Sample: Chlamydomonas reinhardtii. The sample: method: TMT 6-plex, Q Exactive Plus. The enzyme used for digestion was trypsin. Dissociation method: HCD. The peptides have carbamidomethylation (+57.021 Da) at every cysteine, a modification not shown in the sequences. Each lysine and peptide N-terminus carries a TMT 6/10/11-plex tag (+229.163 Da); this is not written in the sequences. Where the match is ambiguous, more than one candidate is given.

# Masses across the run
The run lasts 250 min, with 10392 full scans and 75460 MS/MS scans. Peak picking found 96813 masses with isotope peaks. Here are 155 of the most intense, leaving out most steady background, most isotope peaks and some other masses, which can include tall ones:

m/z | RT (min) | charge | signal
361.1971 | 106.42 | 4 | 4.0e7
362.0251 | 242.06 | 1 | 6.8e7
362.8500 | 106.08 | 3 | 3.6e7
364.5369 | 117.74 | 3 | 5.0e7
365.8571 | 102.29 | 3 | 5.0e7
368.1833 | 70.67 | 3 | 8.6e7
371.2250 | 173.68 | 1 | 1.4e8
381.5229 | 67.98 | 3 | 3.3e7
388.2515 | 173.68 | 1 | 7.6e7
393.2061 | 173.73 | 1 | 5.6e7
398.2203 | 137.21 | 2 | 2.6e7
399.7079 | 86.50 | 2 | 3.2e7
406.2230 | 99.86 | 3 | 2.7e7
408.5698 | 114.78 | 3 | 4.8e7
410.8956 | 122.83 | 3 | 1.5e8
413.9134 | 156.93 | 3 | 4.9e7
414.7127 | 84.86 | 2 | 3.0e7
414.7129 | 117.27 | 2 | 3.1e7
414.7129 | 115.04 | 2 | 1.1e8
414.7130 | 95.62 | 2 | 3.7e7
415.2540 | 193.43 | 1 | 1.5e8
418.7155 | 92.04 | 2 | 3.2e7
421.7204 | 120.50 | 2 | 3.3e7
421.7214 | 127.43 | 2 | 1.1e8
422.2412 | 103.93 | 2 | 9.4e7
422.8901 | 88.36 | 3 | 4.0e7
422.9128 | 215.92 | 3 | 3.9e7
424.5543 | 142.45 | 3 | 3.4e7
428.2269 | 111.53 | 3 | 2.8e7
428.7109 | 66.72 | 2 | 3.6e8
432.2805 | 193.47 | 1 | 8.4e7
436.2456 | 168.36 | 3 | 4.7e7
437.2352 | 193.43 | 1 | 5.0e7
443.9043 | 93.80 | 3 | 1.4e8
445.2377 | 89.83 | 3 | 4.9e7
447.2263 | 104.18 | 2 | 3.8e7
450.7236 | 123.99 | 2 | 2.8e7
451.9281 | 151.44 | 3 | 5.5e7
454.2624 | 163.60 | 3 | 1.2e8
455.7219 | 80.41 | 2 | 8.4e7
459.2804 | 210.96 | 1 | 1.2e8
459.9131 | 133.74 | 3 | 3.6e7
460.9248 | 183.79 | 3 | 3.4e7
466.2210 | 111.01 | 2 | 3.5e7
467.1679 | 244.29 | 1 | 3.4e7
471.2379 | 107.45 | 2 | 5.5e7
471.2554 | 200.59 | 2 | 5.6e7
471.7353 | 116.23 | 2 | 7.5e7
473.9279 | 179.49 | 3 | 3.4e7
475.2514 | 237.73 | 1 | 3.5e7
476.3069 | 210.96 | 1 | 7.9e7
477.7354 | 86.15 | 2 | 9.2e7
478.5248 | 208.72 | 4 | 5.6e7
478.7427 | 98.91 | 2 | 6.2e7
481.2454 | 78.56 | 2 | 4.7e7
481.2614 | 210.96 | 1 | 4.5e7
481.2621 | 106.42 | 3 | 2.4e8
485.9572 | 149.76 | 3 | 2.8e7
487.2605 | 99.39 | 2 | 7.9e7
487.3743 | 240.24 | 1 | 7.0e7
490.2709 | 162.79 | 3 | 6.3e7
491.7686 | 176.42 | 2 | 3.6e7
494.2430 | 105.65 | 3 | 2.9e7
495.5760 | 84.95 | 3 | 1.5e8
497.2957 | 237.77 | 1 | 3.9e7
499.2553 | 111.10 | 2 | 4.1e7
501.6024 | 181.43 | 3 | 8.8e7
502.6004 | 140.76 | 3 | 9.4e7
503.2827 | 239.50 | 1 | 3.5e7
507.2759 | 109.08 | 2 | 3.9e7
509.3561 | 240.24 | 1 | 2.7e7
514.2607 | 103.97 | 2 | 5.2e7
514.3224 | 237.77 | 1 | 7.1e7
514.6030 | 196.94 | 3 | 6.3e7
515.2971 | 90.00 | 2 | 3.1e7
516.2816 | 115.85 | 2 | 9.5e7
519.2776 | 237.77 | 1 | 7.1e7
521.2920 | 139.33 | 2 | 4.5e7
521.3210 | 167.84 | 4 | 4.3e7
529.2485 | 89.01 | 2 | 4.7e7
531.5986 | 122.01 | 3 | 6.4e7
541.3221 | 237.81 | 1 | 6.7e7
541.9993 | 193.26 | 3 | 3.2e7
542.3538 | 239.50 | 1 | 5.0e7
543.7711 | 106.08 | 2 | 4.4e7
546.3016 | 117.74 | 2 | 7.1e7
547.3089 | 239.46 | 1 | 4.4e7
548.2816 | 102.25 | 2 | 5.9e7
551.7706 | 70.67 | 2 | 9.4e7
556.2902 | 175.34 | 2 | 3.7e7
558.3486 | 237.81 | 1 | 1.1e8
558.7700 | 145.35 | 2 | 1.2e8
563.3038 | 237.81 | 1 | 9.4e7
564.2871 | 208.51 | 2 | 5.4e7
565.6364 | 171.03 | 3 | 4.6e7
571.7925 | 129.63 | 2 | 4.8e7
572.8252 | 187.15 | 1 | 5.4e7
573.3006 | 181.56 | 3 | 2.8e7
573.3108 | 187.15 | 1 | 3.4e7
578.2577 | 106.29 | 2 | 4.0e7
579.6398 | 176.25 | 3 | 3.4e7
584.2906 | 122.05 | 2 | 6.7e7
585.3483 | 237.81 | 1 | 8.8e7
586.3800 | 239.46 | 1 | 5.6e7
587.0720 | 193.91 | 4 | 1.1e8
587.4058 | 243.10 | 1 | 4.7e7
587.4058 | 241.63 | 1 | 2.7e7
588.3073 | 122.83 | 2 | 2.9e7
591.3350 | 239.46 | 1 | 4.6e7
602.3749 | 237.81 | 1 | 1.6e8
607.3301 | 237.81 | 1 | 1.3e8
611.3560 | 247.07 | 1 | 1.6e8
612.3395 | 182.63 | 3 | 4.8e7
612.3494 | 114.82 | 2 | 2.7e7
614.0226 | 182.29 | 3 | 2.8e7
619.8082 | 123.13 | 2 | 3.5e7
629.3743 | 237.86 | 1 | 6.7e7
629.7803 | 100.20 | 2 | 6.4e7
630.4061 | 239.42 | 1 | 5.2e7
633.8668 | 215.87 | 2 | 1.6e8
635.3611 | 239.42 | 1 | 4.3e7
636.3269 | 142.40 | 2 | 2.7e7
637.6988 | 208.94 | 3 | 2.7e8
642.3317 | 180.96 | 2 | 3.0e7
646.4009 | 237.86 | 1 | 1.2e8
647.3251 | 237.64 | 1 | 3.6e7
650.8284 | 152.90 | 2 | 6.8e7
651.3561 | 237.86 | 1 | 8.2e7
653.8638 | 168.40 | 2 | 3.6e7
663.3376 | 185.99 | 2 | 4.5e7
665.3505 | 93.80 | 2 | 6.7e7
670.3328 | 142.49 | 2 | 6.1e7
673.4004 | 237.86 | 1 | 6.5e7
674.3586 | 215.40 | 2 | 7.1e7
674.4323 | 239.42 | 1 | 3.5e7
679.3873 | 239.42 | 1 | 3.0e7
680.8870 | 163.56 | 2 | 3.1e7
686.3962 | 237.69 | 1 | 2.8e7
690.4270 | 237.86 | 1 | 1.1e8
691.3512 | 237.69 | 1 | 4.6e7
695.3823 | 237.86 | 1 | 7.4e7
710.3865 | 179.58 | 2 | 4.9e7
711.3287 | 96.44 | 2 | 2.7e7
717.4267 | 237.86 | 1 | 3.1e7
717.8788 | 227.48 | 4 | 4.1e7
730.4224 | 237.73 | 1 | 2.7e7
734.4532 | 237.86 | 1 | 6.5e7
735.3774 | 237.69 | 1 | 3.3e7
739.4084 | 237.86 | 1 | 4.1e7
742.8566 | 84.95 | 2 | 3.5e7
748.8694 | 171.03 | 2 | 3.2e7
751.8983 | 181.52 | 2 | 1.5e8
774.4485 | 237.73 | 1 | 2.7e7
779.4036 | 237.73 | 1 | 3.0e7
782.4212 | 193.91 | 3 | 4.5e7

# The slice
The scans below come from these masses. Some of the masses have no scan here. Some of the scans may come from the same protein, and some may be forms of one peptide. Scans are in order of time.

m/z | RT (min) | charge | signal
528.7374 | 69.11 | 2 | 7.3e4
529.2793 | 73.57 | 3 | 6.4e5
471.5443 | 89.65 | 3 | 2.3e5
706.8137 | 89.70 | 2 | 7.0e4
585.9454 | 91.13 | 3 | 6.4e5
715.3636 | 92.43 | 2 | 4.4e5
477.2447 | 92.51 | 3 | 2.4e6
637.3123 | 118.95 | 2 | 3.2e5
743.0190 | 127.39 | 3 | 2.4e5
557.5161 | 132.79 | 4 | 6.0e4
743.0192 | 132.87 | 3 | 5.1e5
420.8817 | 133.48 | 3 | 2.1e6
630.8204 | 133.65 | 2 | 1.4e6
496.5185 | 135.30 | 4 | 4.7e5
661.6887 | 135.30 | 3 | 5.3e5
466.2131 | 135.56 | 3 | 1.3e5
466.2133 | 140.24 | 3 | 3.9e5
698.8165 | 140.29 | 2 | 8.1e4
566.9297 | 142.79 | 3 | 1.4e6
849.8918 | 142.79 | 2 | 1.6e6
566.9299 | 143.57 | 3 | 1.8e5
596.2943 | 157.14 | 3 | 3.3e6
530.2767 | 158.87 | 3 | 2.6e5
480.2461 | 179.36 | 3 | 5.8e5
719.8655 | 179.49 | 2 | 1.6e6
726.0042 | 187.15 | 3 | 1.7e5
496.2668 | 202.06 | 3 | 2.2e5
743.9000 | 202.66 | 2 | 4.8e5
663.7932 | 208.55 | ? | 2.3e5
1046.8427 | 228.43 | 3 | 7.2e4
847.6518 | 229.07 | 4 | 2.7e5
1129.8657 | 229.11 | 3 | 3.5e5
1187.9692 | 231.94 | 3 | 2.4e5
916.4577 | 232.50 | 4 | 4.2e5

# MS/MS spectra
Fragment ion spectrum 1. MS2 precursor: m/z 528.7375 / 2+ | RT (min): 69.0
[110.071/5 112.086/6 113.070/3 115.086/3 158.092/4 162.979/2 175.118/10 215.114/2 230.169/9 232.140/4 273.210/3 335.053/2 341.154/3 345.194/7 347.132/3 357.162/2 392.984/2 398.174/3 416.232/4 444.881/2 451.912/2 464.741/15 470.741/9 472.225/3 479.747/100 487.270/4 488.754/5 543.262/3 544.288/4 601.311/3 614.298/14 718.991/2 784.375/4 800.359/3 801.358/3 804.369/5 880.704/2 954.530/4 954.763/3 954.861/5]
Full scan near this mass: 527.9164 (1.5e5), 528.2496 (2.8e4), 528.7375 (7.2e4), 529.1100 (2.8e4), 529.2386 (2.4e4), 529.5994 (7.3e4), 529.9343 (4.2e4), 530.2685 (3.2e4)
Peak identities:
175.12,y1
232.14,y2
345.19,b1
416.23,b2
487.27,b3
544.29,b4
601.31,b5
158.09,y1-NH3
215.11,y2-NH3
472.23,y6-H3PO4
543.26,y7-H3PO4
614.30,y8-H3PO4
784.38,b8-H3PO4
479.75,precursor-H3PO4++
112.09,immonium R-NH3
230.17,intact tag
Peptide call: DAAGGGS[Phospho]GR 99%
Protein: Uncharacterized protein (CHLRE_16g676085v5, A0A2K3CVU8)

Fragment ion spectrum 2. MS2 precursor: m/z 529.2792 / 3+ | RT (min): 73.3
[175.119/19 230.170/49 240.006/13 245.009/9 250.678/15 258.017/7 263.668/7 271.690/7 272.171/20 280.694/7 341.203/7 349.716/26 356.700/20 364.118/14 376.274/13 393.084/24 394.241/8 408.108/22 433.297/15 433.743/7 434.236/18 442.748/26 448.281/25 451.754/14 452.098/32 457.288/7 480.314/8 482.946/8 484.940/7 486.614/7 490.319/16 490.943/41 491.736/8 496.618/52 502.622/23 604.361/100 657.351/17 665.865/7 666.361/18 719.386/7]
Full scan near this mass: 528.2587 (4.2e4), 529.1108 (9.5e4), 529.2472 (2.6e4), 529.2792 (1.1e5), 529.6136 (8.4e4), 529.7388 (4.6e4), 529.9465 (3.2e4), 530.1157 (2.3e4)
Peak identities:
376.27,y1
433.30,y2
490.32,y3
604.36,y5
719.39,y6
271.69,b2++
491.74,b6++
349.72,b4-H3PO4++
442.75,b6-H3PO4++
496.62,precursor-H3PO4+++
230.17,intact tag
Peptide call: RRSS[Phospho]ADGGGGK 70%; else RRS[Phospho]SADGGGGK 25%
Protein: Uncharacterized protein (CHLRE_03g177650v5, A0A2K3DXH6)

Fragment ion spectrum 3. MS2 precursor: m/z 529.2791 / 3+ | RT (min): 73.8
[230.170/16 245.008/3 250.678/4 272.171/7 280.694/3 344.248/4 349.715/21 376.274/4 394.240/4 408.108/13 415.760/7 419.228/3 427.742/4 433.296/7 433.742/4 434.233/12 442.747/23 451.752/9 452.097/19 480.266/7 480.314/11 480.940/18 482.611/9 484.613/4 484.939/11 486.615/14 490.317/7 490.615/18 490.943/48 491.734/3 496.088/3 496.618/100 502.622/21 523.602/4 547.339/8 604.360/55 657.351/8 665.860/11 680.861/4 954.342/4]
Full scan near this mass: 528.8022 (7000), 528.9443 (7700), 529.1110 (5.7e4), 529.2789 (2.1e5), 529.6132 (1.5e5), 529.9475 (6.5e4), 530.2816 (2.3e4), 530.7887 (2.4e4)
Peak identities:
376.27,y1
433.30,y2
490.32,y3
547.34,y4
604.36,y5
491.73,b6++
349.72,b4-H3PO4++
442.75,b6-H3PO4++
496.62,precursor-H3PO4+++
523.60,precursor-NH3+++
230.17,intact tag
Peptide call: RRSS[Phospho]ADGGGGK 70%; else RRS[Phospho]SADGGGGK 25%
Protein: Uncharacterized protein (CHLRE_03g177650v5, A0A2K3DXH6)

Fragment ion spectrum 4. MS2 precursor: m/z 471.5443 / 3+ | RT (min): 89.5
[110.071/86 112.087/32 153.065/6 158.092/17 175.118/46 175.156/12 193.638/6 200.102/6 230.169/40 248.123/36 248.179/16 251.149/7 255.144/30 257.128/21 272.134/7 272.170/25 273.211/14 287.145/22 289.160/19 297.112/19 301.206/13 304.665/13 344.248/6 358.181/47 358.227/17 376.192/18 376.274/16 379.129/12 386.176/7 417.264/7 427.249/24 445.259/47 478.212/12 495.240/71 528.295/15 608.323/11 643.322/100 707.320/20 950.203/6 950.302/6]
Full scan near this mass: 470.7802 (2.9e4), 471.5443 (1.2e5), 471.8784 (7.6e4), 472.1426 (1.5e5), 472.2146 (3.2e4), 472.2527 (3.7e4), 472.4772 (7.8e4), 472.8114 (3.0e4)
Peak identities:
175.12,y1
289.16,y2
297.11,y4++
301.21,b1
358.23,b2
445.26,b3
707.32,b5
158.09,y1-NH3
272.13,y2-NH3
358.18,y3-H3PO4
495.24,y4-H3PO4
248.12,y4-H3PO4++
608.32,y5-H3PO4
304.67,y5-H3PO4++
427.25,b3-H2O
528.30,b4-CH4SO
643.32,b5-CH4SO
273.21,a1
417.26,a3
251.15,internal-IH
110.07,immonium H
112.09,immonium R-NH3
230.17,intact tag
Peptide call: AGSM[Oxidation]DIHS[Phospho]NR 99%
Protein: Uncharacterized protein (CHLRE_16g678808v5, A0A2K3CU23)

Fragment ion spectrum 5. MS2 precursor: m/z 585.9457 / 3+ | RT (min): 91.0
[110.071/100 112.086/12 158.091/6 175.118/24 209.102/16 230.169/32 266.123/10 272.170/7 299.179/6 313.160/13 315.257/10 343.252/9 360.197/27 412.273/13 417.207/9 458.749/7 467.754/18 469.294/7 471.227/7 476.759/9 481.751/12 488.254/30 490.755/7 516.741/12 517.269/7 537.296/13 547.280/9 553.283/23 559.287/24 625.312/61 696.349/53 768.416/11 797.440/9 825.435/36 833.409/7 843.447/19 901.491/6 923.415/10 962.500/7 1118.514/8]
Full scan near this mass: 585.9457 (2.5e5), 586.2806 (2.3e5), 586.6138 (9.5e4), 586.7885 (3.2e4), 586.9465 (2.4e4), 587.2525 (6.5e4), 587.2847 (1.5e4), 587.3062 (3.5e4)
Peak identities:
175.12,y1
360.20,y3
488.25,y4
625.31,y5
313.16,y5++
696.35,y6
833.41,y7
417.21,y7++
1118.51,y12
343.25,b1
923.42,b9
158.09,y1-NH3
471.23,y4-NH3
412.27,b2-H3PO4
469.29,b3-H3PO4
768.42,b8-H3PO4
825.44,b9-H3PO4
962.50,b10-H3PO4
481.75,b10-H3PO4++
517.27,b11-H3PO4++
315.26,a1
553.28,precursor-H3PO4+++
209.10,internal-HA
266.12,internal-HQ
110.07,immonium H
112.09,immonium R-NH3
230.17,intact tag
Peptide call: IS[Phospho]GAGGGGGHAHQGQR 99%
Protein: Uncharacterized protein (CHLRE_12g542700v5, A0A2K3D6S4)

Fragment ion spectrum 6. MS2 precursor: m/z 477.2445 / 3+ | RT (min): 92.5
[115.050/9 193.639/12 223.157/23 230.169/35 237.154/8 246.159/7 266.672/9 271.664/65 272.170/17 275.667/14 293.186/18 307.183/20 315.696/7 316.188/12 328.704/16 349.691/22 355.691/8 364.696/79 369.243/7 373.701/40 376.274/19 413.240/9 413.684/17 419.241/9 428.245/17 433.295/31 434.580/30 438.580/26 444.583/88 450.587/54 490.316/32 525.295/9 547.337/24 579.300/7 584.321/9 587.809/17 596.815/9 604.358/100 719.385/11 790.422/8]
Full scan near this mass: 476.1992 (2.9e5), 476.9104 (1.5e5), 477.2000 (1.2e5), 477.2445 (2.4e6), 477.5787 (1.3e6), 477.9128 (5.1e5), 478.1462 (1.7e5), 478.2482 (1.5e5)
Peak identities:
376.27,y1
433.30,y2
490.32,y3
547.34,y4
604.36,y5
719.39,y6
790.42,y7
193.64,b1++
237.15,b2++
413.68,b5++
271.66,b3-H3PO4++
307.18,b4-H3PO4++
364.70,b5-H3PO4++
444.58,precursor-H3PO4+++
115.05,internal-GG
230.17,intact tag
Peptide call: RSS[Phospho]ADGGGGK 95%; else RS[Phospho]SADGGGGK 5%
Protein: Uncharacterized protein (CHLRE_03g177650v5, A0A2K3DXH6)

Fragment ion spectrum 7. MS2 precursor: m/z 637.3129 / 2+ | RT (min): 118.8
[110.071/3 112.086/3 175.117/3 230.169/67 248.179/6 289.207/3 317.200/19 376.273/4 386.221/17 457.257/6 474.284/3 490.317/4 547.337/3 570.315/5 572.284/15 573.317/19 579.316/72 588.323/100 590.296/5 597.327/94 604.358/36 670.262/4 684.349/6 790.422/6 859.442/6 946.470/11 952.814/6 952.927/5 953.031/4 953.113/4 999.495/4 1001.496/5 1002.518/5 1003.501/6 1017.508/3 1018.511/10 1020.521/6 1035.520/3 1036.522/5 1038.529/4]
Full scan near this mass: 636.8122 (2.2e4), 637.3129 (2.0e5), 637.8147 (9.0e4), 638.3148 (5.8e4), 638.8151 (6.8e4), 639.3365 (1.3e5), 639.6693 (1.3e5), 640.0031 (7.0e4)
Against scan 6, this peptide measures about 156.10 Da lighter. The peaks in common include that scan's y1, y3, y4, y5 and y7.
Peak identities:
376.27,y1
490.32,y3
547.34,y4
604.36,y5
790.42,y7
317.20,b1
670.26,b4
859.44,y8-H3PO4
386.22,b2-H3PO4
457.26,b3-H3PO4
572.28,b4-H3PO4
289.21,a1
588.32,precursor-H3PO4++
230.17,intact tag
Peptide call: SS[Phospho]ADGGGGK 99%
Protein: Uncharacterized protein (CHLRE_03g177650v5, A0A2K3DXH6)

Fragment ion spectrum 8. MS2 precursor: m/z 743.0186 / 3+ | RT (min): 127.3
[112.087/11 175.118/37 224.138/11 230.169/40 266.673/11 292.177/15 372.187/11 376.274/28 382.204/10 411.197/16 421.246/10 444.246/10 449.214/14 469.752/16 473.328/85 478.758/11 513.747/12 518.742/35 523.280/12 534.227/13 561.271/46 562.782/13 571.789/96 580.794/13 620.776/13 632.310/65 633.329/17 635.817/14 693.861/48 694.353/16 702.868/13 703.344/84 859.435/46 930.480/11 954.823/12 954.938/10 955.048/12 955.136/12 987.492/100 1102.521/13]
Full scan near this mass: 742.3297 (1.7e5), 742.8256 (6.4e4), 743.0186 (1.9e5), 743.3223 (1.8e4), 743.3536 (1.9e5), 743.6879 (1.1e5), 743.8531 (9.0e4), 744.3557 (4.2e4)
Peak identities:
175.12,y1
561.27,y7
632.31,y8
703.34,y9
859.44,y11
930.48,y12
987.49,y13
1102.52,y14
620.78,b11++
954.94,b21++
292.18,b4-H3PO4++
411.20,b6-H2O++
478.76,b9-H3PO4++
518.74,b9-H2O++
571.79,b11-H3PO4++
635.82,b13-H3PO4++
112.09,immonium R-NH3
230.17,intact tag
Peptide call: ARGS[Phospho]GTGASADGAGVAAGGAGGSR 45%; else ARGSGTGAS[Phospho]ADGAGVAAGGAGGSR 35%; else ARGSGT[Phospho]GASADGAGVAAGGAGGSR 5%
Protein: Uncharacterized protein (CHLRE_03g177650v5, A0A2K3DXH6)

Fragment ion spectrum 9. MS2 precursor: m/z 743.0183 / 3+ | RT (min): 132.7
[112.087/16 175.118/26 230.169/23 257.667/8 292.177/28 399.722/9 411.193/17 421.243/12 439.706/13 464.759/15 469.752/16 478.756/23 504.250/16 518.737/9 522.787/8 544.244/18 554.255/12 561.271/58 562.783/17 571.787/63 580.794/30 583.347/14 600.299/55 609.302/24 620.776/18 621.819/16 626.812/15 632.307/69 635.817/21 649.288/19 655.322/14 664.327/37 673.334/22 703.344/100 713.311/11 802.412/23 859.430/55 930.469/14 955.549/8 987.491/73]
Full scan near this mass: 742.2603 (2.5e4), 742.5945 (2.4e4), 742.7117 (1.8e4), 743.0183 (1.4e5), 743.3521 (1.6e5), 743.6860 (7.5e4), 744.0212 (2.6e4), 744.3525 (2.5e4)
Peak identities:
175.12,y1
504.25,y6
561.27,y7
632.31,y8
703.34,y9
802.41,y10
859.43,y11
930.47,y12
987.49,y13
257.67,b3++
620.78,b11++
649.29,b12++
713.31,b14++
544.24,y7-NH3
583.35,b4-H3PO4
292.18,b4-H3PO4++
411.19,b6-H2O++
399.72,b7-H3PO4++
439.71,b7-H2O++
478.76,b9-H3PO4++
518.74,b9-H2O++
554.26,b10-H2O++
571.79,b11-H3PO4++
600.30,b12-H3PO4++
635.82,b13-H3PO4++
664.33,b14-H3PO4++
112.09,immonium R-NH3
230.17,intact tag
Peptide call: ARGS[Phospho]GTGASADGAGVAAGGAGGSR 90%; else ARGSGT[Phospho]GASADGAGVAAGGAGGSR 5%
Protein: Uncharacterized protein (CHLRE_03g177650v5, A0A2K3DXH6)

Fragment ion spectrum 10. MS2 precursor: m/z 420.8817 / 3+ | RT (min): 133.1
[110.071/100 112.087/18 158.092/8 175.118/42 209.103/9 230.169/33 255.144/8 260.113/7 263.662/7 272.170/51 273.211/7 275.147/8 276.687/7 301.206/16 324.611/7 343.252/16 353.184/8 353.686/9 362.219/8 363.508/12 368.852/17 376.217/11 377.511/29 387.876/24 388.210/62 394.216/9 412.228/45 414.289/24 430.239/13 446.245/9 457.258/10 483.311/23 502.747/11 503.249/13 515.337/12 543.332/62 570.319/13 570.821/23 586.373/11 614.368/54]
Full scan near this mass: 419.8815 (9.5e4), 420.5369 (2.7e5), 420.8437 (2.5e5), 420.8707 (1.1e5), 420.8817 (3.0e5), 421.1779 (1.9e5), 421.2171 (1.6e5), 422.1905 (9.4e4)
Peak identities:
175.12,y1
272.17,y2
343.25,b1
414.29,b2
543.33,b3
614.37,b4
376.22,b5++
158.09,y1-NH3
255.14,y2-NH3
412.23,y4-H3PO4
275.15,y5-H3PO4++
446.25,b7-H3PO4++
515.34,a3
586.37,a4
209.10,internal-AH
110.07,immonium H
112.09,immonium R-NH3
230.17,intact tag
Peptide call: LAEAHAS[Phospho]PR 99%
Protein: Uncharacterized protein (CHLRE_12g542700v5, A0A2K3D6S4)

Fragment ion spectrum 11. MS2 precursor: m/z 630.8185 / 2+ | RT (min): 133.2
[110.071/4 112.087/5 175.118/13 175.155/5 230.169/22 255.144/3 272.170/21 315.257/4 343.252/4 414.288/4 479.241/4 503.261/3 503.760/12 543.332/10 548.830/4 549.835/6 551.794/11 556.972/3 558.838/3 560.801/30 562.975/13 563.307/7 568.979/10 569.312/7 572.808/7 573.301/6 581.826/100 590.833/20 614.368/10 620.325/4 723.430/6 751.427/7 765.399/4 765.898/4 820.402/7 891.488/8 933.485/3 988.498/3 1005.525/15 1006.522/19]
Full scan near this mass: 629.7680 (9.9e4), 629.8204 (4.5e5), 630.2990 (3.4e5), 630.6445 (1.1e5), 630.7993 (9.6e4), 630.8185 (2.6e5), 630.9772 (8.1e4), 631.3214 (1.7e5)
Same neutral mass as scan 10, in a different charge state and at about the same time. Recurring here: that scan's b1, b2, b3, b4, y1 and y2.
Peak identities:
175.12,y1
272.17,y2
343.25,b1
414.29,b2
543.33,b3
614.37,b4
751.43,b5
255.14,y2-NH3
620.33,y6-H3PO4
820.40,y8-H3PO4
891.49,b7-H3PO4
315.26,a1
723.43,a5
581.83,precursor-H3PO4++
110.07,immonium H
112.09,immonium R-NH3
230.17,intact tag
Peptide call: LAEAHAS[Phospho]PR 99%
Protein: Uncharacterized protein (CHLRE_12g542700v5, A0A2K3D6S4)

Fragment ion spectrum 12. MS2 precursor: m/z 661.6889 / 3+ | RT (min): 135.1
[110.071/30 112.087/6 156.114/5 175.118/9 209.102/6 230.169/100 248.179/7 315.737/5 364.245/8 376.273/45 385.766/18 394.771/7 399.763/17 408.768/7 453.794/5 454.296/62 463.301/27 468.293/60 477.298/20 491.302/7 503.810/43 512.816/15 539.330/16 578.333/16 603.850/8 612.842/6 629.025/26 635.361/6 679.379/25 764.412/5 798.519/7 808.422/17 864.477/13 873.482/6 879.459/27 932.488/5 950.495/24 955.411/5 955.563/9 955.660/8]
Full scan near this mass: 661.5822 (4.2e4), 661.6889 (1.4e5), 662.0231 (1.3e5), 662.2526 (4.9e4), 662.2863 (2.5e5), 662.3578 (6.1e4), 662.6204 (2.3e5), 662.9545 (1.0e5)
Peak identities:
376.27,y1
491.30,y2
578.33,y3
679.38,y4
808.42,y5
879.46,y6
950.50,y7
932.49,y7-H2O
364.25,b3-H3PO4++
798.52,b4-H3PO4
399.76,b4-H3PO4++
468.29,b5-H3PO4++
503.81,b6-H3PO4++
539.33,b7-H3PO4++
603.85,b8-H3PO4++
629.03,precursor-H3PO4+++
209.10,internal-AH
110.07,immonium H
230.17,intact tag
Peptide call: KAS[Phospho]AHAAETSDK 99%
Protein: Uncharacterized protein (CHLRE_12g542700v5, A0A2K3D6S4)

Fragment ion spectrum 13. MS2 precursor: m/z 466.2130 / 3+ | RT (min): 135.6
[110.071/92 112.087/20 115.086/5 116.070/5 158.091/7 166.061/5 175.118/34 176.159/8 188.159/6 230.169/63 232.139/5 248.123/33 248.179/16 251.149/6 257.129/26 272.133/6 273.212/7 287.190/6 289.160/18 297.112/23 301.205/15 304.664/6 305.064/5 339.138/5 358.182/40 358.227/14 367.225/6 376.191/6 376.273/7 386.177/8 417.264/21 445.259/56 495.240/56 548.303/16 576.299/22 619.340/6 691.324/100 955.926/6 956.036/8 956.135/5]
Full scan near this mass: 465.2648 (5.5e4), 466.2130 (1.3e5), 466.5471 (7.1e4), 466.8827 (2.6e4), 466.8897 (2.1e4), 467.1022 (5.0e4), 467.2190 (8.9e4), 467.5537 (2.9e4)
Relative to scan 4, the neutral mass is about 15.99 Da lighter. The peaks in common include that scan's b1, b2, b3, y1, y2 and y4++. Shifted by that mass: that scan's b5 to 691.32.
Peak identities:
175.12,y1
289.16,y2
297.11,y4++
301.21,b1
358.23,b2
445.26,b3
576.30,b4
691.32,b5
158.09,y1-NH3
272.13,y2-NH3
358.18,y3-H3PO4
495.24,y4-H3PO4
248.12,y4-H3PO4++
304.66,y5-H3PO4++
273.21,a1
417.26,a3
548.30,a4
251.15,internal-IH
305.06,internal-HS[Phospho]
110.07,immonium H
112.09,immonium R-NH3
230.17,intact tag
Peptide call: AGSMDIHS[Phospho]NR 99%
Protein: Uncharacterized protein (CHLRE_16g678808v5, A0A2K3CU23)

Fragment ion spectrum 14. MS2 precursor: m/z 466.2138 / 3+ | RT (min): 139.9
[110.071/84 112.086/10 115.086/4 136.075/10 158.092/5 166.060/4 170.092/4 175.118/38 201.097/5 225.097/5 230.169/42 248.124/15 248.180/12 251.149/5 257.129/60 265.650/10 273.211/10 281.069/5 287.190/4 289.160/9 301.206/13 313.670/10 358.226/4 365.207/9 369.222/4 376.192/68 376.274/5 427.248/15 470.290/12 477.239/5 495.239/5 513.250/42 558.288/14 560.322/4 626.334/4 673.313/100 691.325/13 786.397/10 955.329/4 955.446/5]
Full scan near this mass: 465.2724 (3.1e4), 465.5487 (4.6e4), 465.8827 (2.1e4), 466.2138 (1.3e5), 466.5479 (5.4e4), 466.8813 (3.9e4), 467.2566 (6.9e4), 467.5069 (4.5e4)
Same precursor as scan 13, but 4 min later. A modification may sit on another residue here, which would move the fragments between the two sites. The peaks in common include scan 13's b1, b2, y1 and y2.
Peak identities:
175.12,y1
289.16,y2
376.19,y3
513.25,y4
257.13,y4++
626.33,y5
313.67,y5++
301.21,b1
358.23,b2
158.09,y1-NH3
495.24,y4-H2O
248.12,y4-H2O++
427.25,b3-H3PO4
558.29,b4-H3PO4
673.31,b5-H3PO4
786.40,b6-H3PO4
273.21,a1
225.10,internal-HS
251.15,internal-IH
110.07,immonium H
112.09,immonium R-NH3
230.17,intact tag
Peptide call: AGS[Phospho]MDIHSNR 99%
Protein: Uncharacterized protein (CHLRE_16g678808v5, A0A2K3CU23)

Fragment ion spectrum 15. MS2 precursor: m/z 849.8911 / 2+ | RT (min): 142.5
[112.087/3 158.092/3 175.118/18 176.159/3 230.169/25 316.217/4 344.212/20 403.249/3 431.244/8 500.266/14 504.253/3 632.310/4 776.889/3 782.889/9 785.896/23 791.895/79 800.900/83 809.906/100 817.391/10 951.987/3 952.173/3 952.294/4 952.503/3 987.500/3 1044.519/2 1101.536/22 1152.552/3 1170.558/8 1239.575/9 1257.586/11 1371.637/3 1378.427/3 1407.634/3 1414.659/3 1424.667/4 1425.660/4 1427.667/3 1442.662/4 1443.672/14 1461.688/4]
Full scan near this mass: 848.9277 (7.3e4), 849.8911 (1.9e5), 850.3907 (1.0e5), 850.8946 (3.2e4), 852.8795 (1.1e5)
Peak identities:
175.12,y1
504.25,y6
632.31,y8
817.39,y11
987.50,y13
1044.52,y14
1101.54,y15
344.21,b1
431.24,b2
158.09,y1-NH3
1170.56,y16-H3PO4
1257.59,y17-H3PO4
500.27,b3-H3PO4
316.22,a1
403.25,a2
800.90,precursor-H3PO4++
112.09,immonium R-NH3
230.17,intact tag
Peptide call: NSS[Phospho]GGGLGGAGAGGAGSR 99%
Protein: Uncharacterized protein (CHLRE_12g542700v5, A0A2K3D6S4)

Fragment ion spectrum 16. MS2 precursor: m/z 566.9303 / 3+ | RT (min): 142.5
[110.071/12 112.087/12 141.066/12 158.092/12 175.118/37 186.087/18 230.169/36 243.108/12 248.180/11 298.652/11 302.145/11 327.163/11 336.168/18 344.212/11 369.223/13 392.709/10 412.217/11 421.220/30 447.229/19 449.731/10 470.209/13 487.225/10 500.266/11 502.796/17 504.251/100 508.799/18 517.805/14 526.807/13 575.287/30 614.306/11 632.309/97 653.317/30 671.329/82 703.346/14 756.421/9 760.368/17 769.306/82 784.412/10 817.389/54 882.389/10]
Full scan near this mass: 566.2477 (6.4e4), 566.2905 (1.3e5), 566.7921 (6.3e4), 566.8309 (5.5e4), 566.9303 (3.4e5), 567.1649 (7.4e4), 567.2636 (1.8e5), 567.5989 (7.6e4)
The same neutral mass as scan 15, at another charge and at about the same time. A modification may sit on another residue here, which would move the fragments between the two sites. Recurring here: that scan's b1, y1, y6, y8 and y11.
Peak identities:
175.12,y1
447.23,y5
504.25,y6
575.29,y7
632.31,y8
703.35,y9
760.37,y10
817.39,y11
344.21,b1
769.31,b6
882.39,b7
158.09,y1-NH3
302.15,y3-NH3
487.23,y6-NH3
500.27,b3-H3PO4
614.31,b5-H3PO4
671.33,b6-H3PO4
784.41,b7-H3PO4
186.09,internal-GGA
243.11,internal-GGAG
112.09,immonium R-NH3
230.17,intact tag
Peptide call: NS[Phospho]SGGGLGGAGAGGAGSR 55%; else NSS[Phospho]GGGLGGAGAGGAGSR 45%
Protein: Uncharacterized protein (CHLRE_12g542700v5, A0A2K3D6S4)

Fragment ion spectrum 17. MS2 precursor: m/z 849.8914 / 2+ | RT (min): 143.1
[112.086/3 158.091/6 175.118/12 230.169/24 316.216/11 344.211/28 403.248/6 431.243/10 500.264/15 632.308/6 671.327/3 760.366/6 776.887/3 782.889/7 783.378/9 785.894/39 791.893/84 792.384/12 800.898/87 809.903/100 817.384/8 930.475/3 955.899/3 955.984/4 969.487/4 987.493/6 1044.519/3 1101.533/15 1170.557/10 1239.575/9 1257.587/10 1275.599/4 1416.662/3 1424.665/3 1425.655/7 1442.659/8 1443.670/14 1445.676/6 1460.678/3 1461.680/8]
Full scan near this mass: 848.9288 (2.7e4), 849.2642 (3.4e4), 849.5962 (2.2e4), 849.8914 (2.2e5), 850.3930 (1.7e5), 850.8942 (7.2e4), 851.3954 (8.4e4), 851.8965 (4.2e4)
The same precursor as scan 15. Recurring here: scan 15's b1, b2, y1, y8, y11, y13, y14 and y15.
Peak identities:
175.12,y1
632.31,y8
760.37,y10
817.38,y11
930.48,y12
987.49,y13
1044.52,y14
1101.53,y15
344.21,b1
431.24,b2
158.09,y1-NH3
1170.56,y16-H3PO4
1257.59,y17-H3PO4
500.26,b3-H3PO4
671.33,b6-H3PO4
969.49,b10-H3PO4
316.22,a1
403.25,a2
800.90,precursor-H3PO4++
112.09,immonium R-NH3
230.17,intact tag
Peptide call: NSS[Phospho]GGGLGGAGAGGAGSR 99%
Protein: Uncharacterized protein (CHLRE_12g542700v5, A0A2K3D6S4)

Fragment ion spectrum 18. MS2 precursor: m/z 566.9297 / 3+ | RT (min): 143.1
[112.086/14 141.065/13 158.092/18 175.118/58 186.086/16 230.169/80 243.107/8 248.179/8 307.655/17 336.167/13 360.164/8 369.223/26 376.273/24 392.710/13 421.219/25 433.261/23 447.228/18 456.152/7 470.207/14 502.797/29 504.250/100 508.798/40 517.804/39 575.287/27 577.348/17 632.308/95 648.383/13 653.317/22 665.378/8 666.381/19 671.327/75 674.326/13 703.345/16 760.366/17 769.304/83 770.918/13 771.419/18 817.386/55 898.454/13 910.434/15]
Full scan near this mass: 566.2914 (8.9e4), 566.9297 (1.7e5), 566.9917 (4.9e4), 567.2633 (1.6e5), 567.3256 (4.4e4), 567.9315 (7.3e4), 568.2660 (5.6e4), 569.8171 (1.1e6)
Same neutral mass as scan 15, at another charge. A modification may sit on another residue here, which would move the fragments between the two sites. Shared peaks include that scan's y1, y6, y8 and y11.
Peak identities:
175.12,y1
447.23,y5
504.25,y6
575.29,y7
632.31,y8
703.35,y9
760.37,y10
817.39,y11
769.30,b6
158.09,y1-NH3
307.66,y8-H2O++
671.33,b6-H3PO4
898.45,b9-H3PO4
186.09,internal-GGA
243.11,internal-GGAG
112.09,immonium R-NH3
230.17,intact tag
Peptide call: NS[Phospho]SGGGLGGAGAGGAGSR 55%; else NSS[Phospho]GGGLGGAGAGGAGSR 45%
Protein: Uncharacterized protein (CHLRE_12g542700v5, A0A2K3D6S4)

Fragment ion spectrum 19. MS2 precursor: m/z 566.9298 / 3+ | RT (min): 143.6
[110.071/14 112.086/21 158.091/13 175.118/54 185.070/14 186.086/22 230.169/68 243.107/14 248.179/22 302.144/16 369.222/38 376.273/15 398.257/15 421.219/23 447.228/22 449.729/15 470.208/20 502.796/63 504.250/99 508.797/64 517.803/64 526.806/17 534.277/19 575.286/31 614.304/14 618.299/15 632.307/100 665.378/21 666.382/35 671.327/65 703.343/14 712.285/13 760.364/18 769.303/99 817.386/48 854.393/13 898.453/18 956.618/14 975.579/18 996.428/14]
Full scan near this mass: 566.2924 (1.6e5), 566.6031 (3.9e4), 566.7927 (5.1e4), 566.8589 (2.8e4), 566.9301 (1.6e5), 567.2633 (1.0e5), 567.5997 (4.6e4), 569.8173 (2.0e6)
Same neutral mass as scan 15, in a different charge state. A modification may sit on another residue here, which would move the fragments between the two sites. Shared peaks include that scan's y1, y6, y8 and y11.
Peak identities:
175.12,y1
447.23,y5
504.25,y6
575.29,y7
632.31,y8
703.34,y9
760.36,y10
817.39,y11
712.29,b5
769.30,b6
996.43,b9
158.09,y1-NH3
302.14,y3-NH3
614.30,b5-H3PO4
671.33,b6-H3PO4
898.45,b9-H3PO4
186.09,internal-GGA
243.11,internal-GGAG
112.09,immonium R-NH3
230.17,intact tag
Peptide call: NS[Phospho]SGGGLGGAGAGGAGSR 55%; else NSS[Phospho]GGGLGGAGAGGAGSR 45%
Protein: Uncharacterized protein (CHLRE_12g542700v5, A0A2K3D6S4)

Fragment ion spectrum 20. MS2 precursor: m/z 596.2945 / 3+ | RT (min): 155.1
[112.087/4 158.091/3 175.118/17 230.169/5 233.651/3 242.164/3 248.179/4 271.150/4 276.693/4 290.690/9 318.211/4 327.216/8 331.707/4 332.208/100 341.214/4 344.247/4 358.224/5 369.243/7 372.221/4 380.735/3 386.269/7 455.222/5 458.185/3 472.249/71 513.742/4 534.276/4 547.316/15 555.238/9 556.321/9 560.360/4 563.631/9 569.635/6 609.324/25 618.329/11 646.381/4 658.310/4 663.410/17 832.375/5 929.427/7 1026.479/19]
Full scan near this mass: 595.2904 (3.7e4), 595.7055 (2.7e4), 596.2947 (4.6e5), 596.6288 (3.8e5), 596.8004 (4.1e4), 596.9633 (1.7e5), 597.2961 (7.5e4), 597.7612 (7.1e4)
Peak identities:
175.12,y1
472.25,y4
832.38,y8
929.43,y9
1026.48,y10
513.74,y10++
386.27,b1
242.16,b2++
290.69,b3++
658.31,b10++
158.09,y1-NH3
455.22,y4-NH3
233.65,b2-NH3++
663.41,b4-H3PO4
332.21,b4-H3PO4++
380.74,b5-H3PO4++
609.32,b10-H3PO4++
563.63,precursor-H3PO4+++
458.19,internal-PASSD
555.24,internal-PPASSD
112.09,immonium R-NH3
230.17,intact tag
Peptide call: RPPT[Phospho]PPASSDPAER 99%
Protein: Uncharacterized protein (CHLRE_12g542700v5, A0A2K3D6S4)

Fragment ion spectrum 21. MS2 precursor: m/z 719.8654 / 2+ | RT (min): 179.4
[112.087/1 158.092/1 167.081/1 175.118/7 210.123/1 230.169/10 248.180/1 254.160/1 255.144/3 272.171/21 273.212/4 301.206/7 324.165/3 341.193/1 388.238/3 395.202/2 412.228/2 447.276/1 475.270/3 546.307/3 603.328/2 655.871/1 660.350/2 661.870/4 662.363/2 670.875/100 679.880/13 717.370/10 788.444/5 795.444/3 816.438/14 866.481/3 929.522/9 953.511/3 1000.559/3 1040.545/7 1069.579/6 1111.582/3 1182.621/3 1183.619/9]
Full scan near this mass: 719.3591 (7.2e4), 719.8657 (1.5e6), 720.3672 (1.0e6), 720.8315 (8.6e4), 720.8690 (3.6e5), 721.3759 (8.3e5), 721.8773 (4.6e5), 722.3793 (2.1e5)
Peak identities:
175.12,y1
272.17,y2
301.21,b1
388.24,b2
475.27,b3
546.31,b4
603.33,b5
660.35,b6
717.37,b7
816.44,b8
929.52,b9
1000.56,b10
158.09,y1-NH3
254.16,y2-H2O
255.14,y2-NH3
341.19,y3-H3PO4
412.23,y4-H3PO4
795.44,y9-H3PO4
866.48,y10-H3PO4
953.51,y11-H3PO4
1040.55,y12-H3PO4
1069.58,b11-H3PO4
273.21,a1
447.28,a3
788.44,a8
670.88,precursor-H3PO4++
112.09,immonium R-NH3
230.17,intact tag
Peptide call: ASSAGGGVLAS[Phospho]PR 99%
Protein: Uncharacterized protein (CHLRE_03g177650v5, A0A2K3DXH6)

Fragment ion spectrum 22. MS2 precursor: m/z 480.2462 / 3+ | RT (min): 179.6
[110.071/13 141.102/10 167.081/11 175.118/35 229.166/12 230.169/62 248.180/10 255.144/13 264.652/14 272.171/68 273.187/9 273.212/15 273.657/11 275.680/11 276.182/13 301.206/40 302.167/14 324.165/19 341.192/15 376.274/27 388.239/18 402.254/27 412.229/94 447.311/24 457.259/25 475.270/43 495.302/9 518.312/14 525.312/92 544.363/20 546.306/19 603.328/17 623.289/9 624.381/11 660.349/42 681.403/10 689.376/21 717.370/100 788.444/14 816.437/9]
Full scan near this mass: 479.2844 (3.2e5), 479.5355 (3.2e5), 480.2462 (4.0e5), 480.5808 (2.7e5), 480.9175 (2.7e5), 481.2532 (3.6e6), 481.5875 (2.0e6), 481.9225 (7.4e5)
Same neutral mass as scan 21, at another charge and at about the same time. Shared peaks include scan 21's b3, b4, b5, b6, b7, b8, y1 and y2.
Peak identities:
175.12,y1
272.17,y2
623.29,y5
301.21,b1
388.24,b2
475.27,b3
546.31,b4
603.33,b5
660.35,b6
717.37,b7
816.44,b8
255.14,y2-NH3
341.19,y3-H3PO4
412.23,y4-H3PO4
525.31,y5-H3PO4
624.38,y6-H3PO4
681.40,y7-H3PO4
457.26,b3-H2O
273.21,a1
518.31,a4
689.38,a7
788.44,a8
230.17,intact tag
Peptide call: ASSAGGGVLAS[Phospho]PR 99%
Protein: Uncharacterized protein (CHLRE_03g177650v5, A0A2K3DXH6)

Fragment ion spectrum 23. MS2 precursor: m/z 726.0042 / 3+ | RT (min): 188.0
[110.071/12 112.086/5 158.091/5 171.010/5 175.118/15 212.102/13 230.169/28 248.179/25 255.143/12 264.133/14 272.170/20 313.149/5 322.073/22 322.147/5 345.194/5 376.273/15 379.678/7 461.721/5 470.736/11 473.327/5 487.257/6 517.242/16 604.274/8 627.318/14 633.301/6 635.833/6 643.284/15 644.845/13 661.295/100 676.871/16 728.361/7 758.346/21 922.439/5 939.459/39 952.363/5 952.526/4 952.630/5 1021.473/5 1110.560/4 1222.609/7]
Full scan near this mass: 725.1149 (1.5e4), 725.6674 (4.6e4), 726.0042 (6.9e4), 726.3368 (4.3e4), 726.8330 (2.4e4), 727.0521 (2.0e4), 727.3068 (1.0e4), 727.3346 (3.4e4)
Peak identities:
175.12,y1
272.17,y2
487.26,y5
345.19,b1
517.24,b3
604.27,b4
661.30,b5
758.35,b6
158.09,y1-NH3
255.14,y2-NH3
627.32,y7-H3PO4
728.36,y8-H3PO4
939.46,y10-H3PO4
1222.61,y13-H3PO4
643.28,b5-H2O
1021.47,b9-H2O
633.30,a5
212.10,internal-PN
313.15,internal-PNT
112.09,immonium R-NH3
230.17,intact tag
Peptide call: DGDSGPPPSVPNTAS[Phospho]GGTPR picked at isotope +1 85%; else DGDSGPPPSVPNTASGGT[Phospho]PR picked at isotope +1 10%
Protein: Uncharacterized protein (CHLRE_16g678808v5, A0A2K3CU23)

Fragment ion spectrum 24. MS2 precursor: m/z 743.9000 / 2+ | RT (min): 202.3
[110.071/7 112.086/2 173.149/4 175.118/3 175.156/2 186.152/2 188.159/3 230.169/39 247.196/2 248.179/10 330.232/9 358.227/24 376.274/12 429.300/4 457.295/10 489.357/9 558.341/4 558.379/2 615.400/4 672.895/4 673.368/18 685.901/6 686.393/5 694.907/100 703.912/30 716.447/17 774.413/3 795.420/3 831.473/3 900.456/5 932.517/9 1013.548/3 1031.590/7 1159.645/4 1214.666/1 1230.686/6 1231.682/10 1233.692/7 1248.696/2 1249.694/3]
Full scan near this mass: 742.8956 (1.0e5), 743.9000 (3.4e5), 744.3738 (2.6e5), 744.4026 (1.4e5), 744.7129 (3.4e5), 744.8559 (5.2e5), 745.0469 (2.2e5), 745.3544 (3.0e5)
Peak identities:
376.27,y1
489.36,y2
358.23,b1
457.30,b2
558.34,b3
673.37,b4
774.41,b5
558.38,y3-H3PO4
615.40,y4-H3PO4
716.45,y5-H3PO4
831.47,y6-H3PO4
932.52,y7-H3PO4
1031.59,y8-H3PO4
900.46,b7-H3PO4
1013.55,b8-H3PO4
330.23,a1
429.30,a2
694.91,precursor-H3PO4++
230.17,intact tag
Peptide call: QVTDTGS[Phospho]LK 99%
Protein: Uncharacterized protein (CHLRE_12g542700v5, A0A2K3D6S4)

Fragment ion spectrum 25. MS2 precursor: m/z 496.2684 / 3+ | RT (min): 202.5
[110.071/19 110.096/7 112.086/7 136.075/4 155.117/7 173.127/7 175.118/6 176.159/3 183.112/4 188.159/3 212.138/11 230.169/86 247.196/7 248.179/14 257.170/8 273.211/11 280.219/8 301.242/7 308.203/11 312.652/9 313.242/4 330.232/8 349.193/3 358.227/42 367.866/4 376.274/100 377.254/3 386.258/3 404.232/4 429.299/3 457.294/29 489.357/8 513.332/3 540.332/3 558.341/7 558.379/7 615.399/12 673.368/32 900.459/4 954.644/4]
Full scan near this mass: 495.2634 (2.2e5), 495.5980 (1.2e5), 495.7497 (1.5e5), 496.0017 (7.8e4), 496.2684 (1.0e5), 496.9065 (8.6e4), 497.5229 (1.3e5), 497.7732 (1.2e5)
Same neutral mass as scan 24, at another charge and at about the same time. Shared peaks include that scan's b1, b2, b3, b4, y1 and y2.
Peak identities:
376.27,y1
489.36,y2
358.23,b1
457.29,b2
558.34,b3
673.37,b4
558.38,y3-H3PO4
615.40,y4-H3PO4
308.20,y4-H3PO4++
540.33,b3-H2O
900.46,b7-H3PO4
330.23,a1
429.30,a2
230.17,intact tag
Peptide call: QVTDTGS[Phospho]LK 98%
Protein: Uncharacterized protein (CHLRE_12g542700v5, A0A2K3D6S4)

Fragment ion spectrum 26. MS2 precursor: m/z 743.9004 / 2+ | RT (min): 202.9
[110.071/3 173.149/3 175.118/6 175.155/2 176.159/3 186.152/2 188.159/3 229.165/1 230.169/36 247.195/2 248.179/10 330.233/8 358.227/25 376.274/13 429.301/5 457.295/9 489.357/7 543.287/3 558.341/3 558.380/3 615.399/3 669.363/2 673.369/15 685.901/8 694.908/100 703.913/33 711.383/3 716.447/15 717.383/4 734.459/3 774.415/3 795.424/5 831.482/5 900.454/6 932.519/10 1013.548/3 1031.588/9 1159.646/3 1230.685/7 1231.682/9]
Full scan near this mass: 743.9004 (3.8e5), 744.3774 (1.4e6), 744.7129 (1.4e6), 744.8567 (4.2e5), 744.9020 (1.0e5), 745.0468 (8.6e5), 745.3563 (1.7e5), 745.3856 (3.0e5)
Same precursor as scan 24. Recurring here: scan 24's b1, b2, b3, b4, b5, y1 and y2.
Peak identities:
376.27,y1
489.36,y2
358.23,b1
457.30,b2
558.34,b3
673.37,b4
774.42,b5
558.38,y3-H3PO4
615.40,y4-H3PO4
716.45,y5-H3PO4
932.52,y7-H3PO4
1031.59,y8-H3PO4
900.45,b7-H3PO4
1013.55,b8-H3PO4
330.23,a1
429.30,a2
694.91,precursor-H3PO4++
230.17,intact tag
Peptide call: QVTDTGS[Phospho]LK 99%
Protein: Uncharacterized protein (CHLRE_12g542700v5, A0A2K3D6S4)

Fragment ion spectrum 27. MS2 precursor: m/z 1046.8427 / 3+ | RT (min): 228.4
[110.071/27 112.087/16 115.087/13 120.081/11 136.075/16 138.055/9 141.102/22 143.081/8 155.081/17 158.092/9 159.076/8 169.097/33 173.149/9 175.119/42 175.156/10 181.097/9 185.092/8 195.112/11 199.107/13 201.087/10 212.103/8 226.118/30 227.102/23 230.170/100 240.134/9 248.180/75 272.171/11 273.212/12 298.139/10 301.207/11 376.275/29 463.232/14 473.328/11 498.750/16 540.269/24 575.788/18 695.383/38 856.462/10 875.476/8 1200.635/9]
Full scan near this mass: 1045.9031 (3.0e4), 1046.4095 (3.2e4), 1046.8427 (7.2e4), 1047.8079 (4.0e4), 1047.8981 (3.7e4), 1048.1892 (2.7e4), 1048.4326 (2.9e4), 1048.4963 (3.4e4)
Peak identities:
175.12,y1
695.38,y7
463.23,b7++
498.75,b8++
158.09,y1-NH3
875.48,y9-H3PO4
1200.64,y12-H3PO4
540.27,b9-H2O++
575.79,b10-H2O++
110.07,immonium H
112.09,immonium R-NH3
136.08,immonium Y
230.17,intact tag
Peptide call: DVTHGGEATAAGGVPQYPDLPT[Phospho]PPASPAR 40%; else DVTHGGEAT[Phospho]AAGGVPQYPDLPTPPASPAR 20%
Protein: Uncharacterized protein (CHLRE_03g177650v5, A0A2K3DXH6), if the peptide is right

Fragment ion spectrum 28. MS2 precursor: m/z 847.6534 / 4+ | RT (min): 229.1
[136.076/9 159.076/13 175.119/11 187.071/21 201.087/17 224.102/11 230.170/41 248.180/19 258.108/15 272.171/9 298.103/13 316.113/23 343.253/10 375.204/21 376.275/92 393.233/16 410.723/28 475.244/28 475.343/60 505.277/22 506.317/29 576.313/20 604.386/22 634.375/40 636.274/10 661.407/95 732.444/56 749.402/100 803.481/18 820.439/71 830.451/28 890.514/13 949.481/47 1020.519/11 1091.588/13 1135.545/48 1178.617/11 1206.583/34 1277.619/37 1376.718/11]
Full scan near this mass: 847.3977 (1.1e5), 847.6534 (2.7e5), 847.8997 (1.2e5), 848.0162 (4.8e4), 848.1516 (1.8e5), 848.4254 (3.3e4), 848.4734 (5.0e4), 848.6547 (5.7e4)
Peak identities:
376.28,y1
475.34,y2
604.39,y3
661.41,y4
732.44,y5
803.48,y6
890.51,y7
1091.59,y10
1178.62,y11
1376.72,y13
393.23,b1
506.32,b2
634.38,b3
749.40,b4
820.44,b5
949.48,b6
1020.52,b7
1135.55,b8
1206.58,b9
1277.62,b10
159.08,internal-SA
187.07,internal-DA
201.09,internal-AE
258.11,internal-ADA
298.10,internal-DAE-H2O
316.11,internal-DAE
136.08,immonium Y
230.17,intact tag
Peptide call: YLQDAEADAAPSGPGNGS[Phospho]PTSGGSSAAGEVK picked at isotope +1 75%; else YLQDAEADAAPS[Phospho]GPGNGSPTSGGSSAAGEVK picked at isotope +1 20%
Protein: Uncharacterized protein (CHLRE_16g678808v5, A0A2K3CU23)

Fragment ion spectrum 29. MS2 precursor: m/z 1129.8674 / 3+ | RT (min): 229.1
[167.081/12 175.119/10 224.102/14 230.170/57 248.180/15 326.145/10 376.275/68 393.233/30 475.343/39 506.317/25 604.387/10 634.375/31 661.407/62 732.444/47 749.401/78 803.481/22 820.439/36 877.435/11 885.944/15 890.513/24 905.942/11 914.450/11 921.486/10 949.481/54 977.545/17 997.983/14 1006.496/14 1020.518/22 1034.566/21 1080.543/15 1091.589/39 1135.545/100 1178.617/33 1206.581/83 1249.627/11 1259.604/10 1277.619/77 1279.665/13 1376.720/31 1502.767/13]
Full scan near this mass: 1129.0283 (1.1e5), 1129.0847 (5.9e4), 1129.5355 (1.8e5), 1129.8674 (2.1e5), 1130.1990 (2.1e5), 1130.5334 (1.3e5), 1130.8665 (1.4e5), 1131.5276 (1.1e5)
Peak identities:
376.28,y1
475.34,y2
604.39,y3
661.41,y4
732.44,y5
803.48,y6
890.51,y7
977.55,y8
1034.57,y9
1091.59,y10
1178.62,y11
1279.67,y12
1376.72,y13
393.23,b1
506.32,b2
634.38,b3
749.40,b4
820.44,b5
949.48,b6
1020.52,b7
1135.55,b8
1206.58,b9
1277.62,b10
1502.77,y15-H3PO4
885.94,y18-H3PO4++
914.45,y19-H3PO4++
1006.50,y21-H3PO4++
1259.60,b10-H2O
921.49,a6
1249.63,a10
326.15,internal-GPGN
230.17,intact tag
Peptide call: YLQDAEADAAPSGPGNGS[Phospho]PTSGGSSAAGEVK picked at isotope +1 98%
Protein: Uncharacterized protein (CHLRE_16g678808v5, A0A2K3CU23)

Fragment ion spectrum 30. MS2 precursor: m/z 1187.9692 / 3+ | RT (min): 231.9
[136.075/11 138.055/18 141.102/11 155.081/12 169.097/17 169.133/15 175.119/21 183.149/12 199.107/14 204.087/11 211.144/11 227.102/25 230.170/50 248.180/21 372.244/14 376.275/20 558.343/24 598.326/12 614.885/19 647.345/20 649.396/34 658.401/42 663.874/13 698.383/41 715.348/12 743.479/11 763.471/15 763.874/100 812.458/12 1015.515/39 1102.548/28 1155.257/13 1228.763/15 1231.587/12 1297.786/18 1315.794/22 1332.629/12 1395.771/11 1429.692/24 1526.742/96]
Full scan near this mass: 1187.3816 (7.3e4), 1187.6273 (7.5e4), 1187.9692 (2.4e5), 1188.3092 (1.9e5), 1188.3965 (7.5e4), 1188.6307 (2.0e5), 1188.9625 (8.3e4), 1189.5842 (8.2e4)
Peak identities:
175.12,y1
647.35,y7
1015.52,y11
1102.55,y12
1231.59,y13
1332.63,y14
1429.69,y15
715.35,y15++
1526.74,y16
763.87,y16++
663.87,b8++
812.46,b11++
743.48,b3-H3PO4
372.24,b3-H3PO4++
558.34,b7-H3PO4++
598.33,b7-H2O++
1228.76,b8-H3PO4
614.89,b8-H3PO4++
1315.79,b9-H3PO4
1395.77,b9-H2O
658.40,b9-H3PO4++
698.38,b9-H2O++
763.47,b11-H3PO4++
141.10,internal-PA-CO
155.08,internal-GP
169.10,internal-PA
183.15,internal-PL-CO
199.11,internal-PT
211.14,internal-PL
230.17,intact tag
Peptide call: S[Phospho]KSVTTALSPLASGPVPPTESPAAEASSGLGR picked at isotope +1 50%; else SKS[Phospho]VTTALSPLASGPVPPTESPAAEASSGLGR picked at isotope +1 35%
Protein: Uncharacterized protein (CHLRE_12g542700v5, A0A2K3D6S4)

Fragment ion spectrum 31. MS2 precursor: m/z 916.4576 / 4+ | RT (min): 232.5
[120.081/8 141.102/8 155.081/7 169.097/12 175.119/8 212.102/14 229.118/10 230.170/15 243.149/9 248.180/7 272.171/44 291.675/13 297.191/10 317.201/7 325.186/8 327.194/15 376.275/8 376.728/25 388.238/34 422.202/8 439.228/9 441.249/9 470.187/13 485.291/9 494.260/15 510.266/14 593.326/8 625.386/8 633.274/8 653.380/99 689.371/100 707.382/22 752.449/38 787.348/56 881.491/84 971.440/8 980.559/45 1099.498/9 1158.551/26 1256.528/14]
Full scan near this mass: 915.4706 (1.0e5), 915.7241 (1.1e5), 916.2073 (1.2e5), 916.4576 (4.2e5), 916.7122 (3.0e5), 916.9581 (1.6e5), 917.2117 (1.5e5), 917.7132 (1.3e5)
Peak identities:
175.12,y1
272.17,y2
633.27,y5
787.35,y7
1256.53,y12
317.20,b1
388.24,b2
485.29,b3
653.38,b5
752.45,b6
881.49,b7
980.56,b8
689.37,y7-H3PO4
1158.55,y12-H3PO4
625.39,a5
141.10,internal-AP-CO
155.08,internal-PG
169.10,internal-AP
212.10,internal-PGG
229.12,internal-VE
325.19,internal-PGGL
439.23,internal-PGGLN
470.19,internal-PAEGD
494.26,internal-PPAVE
510.27,internal-PGGLNA
593.33,internal-PPAVEV
230.17,intact tag
Peptide call: SAPPAVEVPGGLNATSGTDQLLTPAEGDPGPPS[Phospho]PR picked at isotope +1 85%
Protein: Uncharacterized protein (CHLRE_12g542700v5, A0A2K3D6S4)

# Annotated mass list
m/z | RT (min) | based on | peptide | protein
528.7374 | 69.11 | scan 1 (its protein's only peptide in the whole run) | DAAGGGS[Phospho]GR | Uncharacterized protein (A0A2K3CVU8) (rests on one peptide)
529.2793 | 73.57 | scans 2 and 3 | RRSS[Phospho]ADGGGGK (site uncertain) | Uncharacterized protein (A0A2K3DXH6)
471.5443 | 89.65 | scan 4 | AGSM[Oxidation]DIHS[Phospho]NR | Uncharacterized protein (A0A2K3CU23)
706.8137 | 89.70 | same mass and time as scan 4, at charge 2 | AGSM[Oxidation]DIHS[Phospho]NR | Uncharacterized protein (A0A2K3CU23)
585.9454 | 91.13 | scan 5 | IS[Phospho]GAGGGGGHAHQGQR | Uncharacterized protein (A0A2K3D6S4)
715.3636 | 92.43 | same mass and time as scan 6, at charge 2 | RSS[Phospho]ADGGGGK (site uncertain) | Uncharacterized protein (A0A2K3DXH6)
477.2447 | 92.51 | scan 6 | RSS[Phospho]ADGGGGK (site uncertain) | Uncharacterized protein (A0A2K3DXH6)
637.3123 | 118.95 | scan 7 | SS[Phospho]ADGGGGK | Uncharacterized protein (A0A2K3DXH6)
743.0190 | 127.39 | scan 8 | ARGS[Phospho]GTGASADGAGVAAGGAGGSR (site uncertain) | Uncharacterized protein (A0A2K3DXH6)
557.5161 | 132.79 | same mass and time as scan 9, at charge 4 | ARGS[Phospho]GTGASADGAGVAAGGAGGSR (site uncertain) | Uncharacterized protein (A0A2K3DXH6)
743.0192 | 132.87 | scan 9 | ARGS[Phospho]GTGASADGAGVAAGGAGGSR (site uncertain) | Uncharacterized protein (A0A2K3DXH6)
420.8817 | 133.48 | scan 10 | LAEAHAS[Phospho]PR | Uncharacterized protein (A0A2K3D6S4)
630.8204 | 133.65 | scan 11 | LAEAHAS[Phospho]PR | Uncharacterized protein (A0A2K3D6S4)
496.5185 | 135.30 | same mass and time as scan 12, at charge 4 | KAS[Phospho]AHAAETSDK | Uncharacterized protein (A0A2K3D6S4)
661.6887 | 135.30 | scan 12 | KAS[Phospho]AHAAETSDK | Uncharacterized protein (A0A2K3D6S4)
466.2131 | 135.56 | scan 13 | AGSMDIHS[Phospho]NR | Uncharacterized protein (A0A2K3CU23)
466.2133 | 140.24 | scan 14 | AGS[Phospho]MDIHSNR | Uncharacterized protein (A0A2K3CU23)
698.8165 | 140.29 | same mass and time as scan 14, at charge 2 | AGS[Phospho]MDIHSNR | Uncharacterized protein (A0A2K3CU23)
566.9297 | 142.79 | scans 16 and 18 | NS[Phospho]SGGGLGGAGAGGAGSR (site uncertain) | Uncharacterized protein (A0A2K3D6S4)
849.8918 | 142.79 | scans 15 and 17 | NSS[Phospho]GGGLGGAGAGGAGSR | Uncharacterized protein (A0A2K3D6S4)
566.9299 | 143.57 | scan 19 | NS[Phospho]SGGGLGGAGAGGAGSR (site uncertain) | Uncharacterized protein (A0A2K3D6S4)
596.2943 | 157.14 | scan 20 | RPPT[Phospho]PPASSDPAER | Uncharacterized protein (A0A2K3D6S4)
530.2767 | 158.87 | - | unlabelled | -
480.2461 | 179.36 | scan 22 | ASSAGGGVLAS[Phospho]PR | Uncharacterized protein (A0A2K3DXH6)
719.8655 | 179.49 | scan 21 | ASSAGGGVLAS[Phospho]PR | Uncharacterized protein (A0A2K3DXH6)
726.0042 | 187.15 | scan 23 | DGDSGPPPSVPNTAS[Phospho]GGTPR picked at isotope +1 (site uncertain) | Uncharacterized protein (A0A2K3CU23)
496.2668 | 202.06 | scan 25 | QVTDTGS[Phospho]LK | Uncharacterized protein (A0A2K3D6S4)
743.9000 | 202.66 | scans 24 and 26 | QVTDTGS[Phospho]LK | Uncharacterized protein (A0A2K3D6S4)
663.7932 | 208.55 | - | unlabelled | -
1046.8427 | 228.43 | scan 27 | DVTHGGEATAAGGVPQYPDLPT[Phospho]PPASPAR (only a guess) | Uncharacterized protein (A0A2K3DXH6), if the peptide is right
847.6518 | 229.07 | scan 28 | YLQDAEADAAPSGPGNGS[Phospho]PTSGGSSAAGEVK picked at isotope +1 (site uncertain) | Uncharacterized protein (A0A2K3CU23)
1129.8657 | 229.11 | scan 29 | YLQDAEADAAPSGPGNGS[Phospho]PTSGGSSAAGEVK picked at isotope +1 | Uncharacterized protein (A0A2K3CU23)
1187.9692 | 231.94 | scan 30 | S[Phospho]KSVTTALSPLASGPVPPTESPAAEASSGLGR picked at isotope +1 (site uncertain) | Uncharacterized protein (A0A2K3D6S4)
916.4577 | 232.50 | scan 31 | SAPPAVEVPGGLNATSGTDQLLTPAEGDPGPPS[Phospho]PR picked at isotope +1 | Uncharacterized protein (A0A2K3D6S4)

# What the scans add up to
- Scans 2, 3, 6, 7, 8, 9, 21 and 22: 5 peptides of Uncharacterized protein (CHLRE_03g177650v5, A0A2K3DXH6). These scans cover residues 1151-1161, 1281-1293 and 2575-2598 of its 2707 residues. Scan 27 may belong here too.
- Scans 4, 13, 14, 23, 28 and 29: 3 peptides of Uncharacterized protein (CHLRE_16g678808v5, A0A2K3CU23). These scans cover residues 132-141, 386-416 and 1014-1033 of its 1380 residues.
- Scans 5, 10, 11, 12, 15, 16, 17, 18, 19, 20, 24, 25, 26, 30 and 31: 8 peptides of Uncharacterized protein (CHLRE_12g542700v5, A0A2K3D6S4). These scans cover residues 180-214, 266-297, 486-503, 722-756, 1582-1597 and 1604-1612 of its 1736 residues.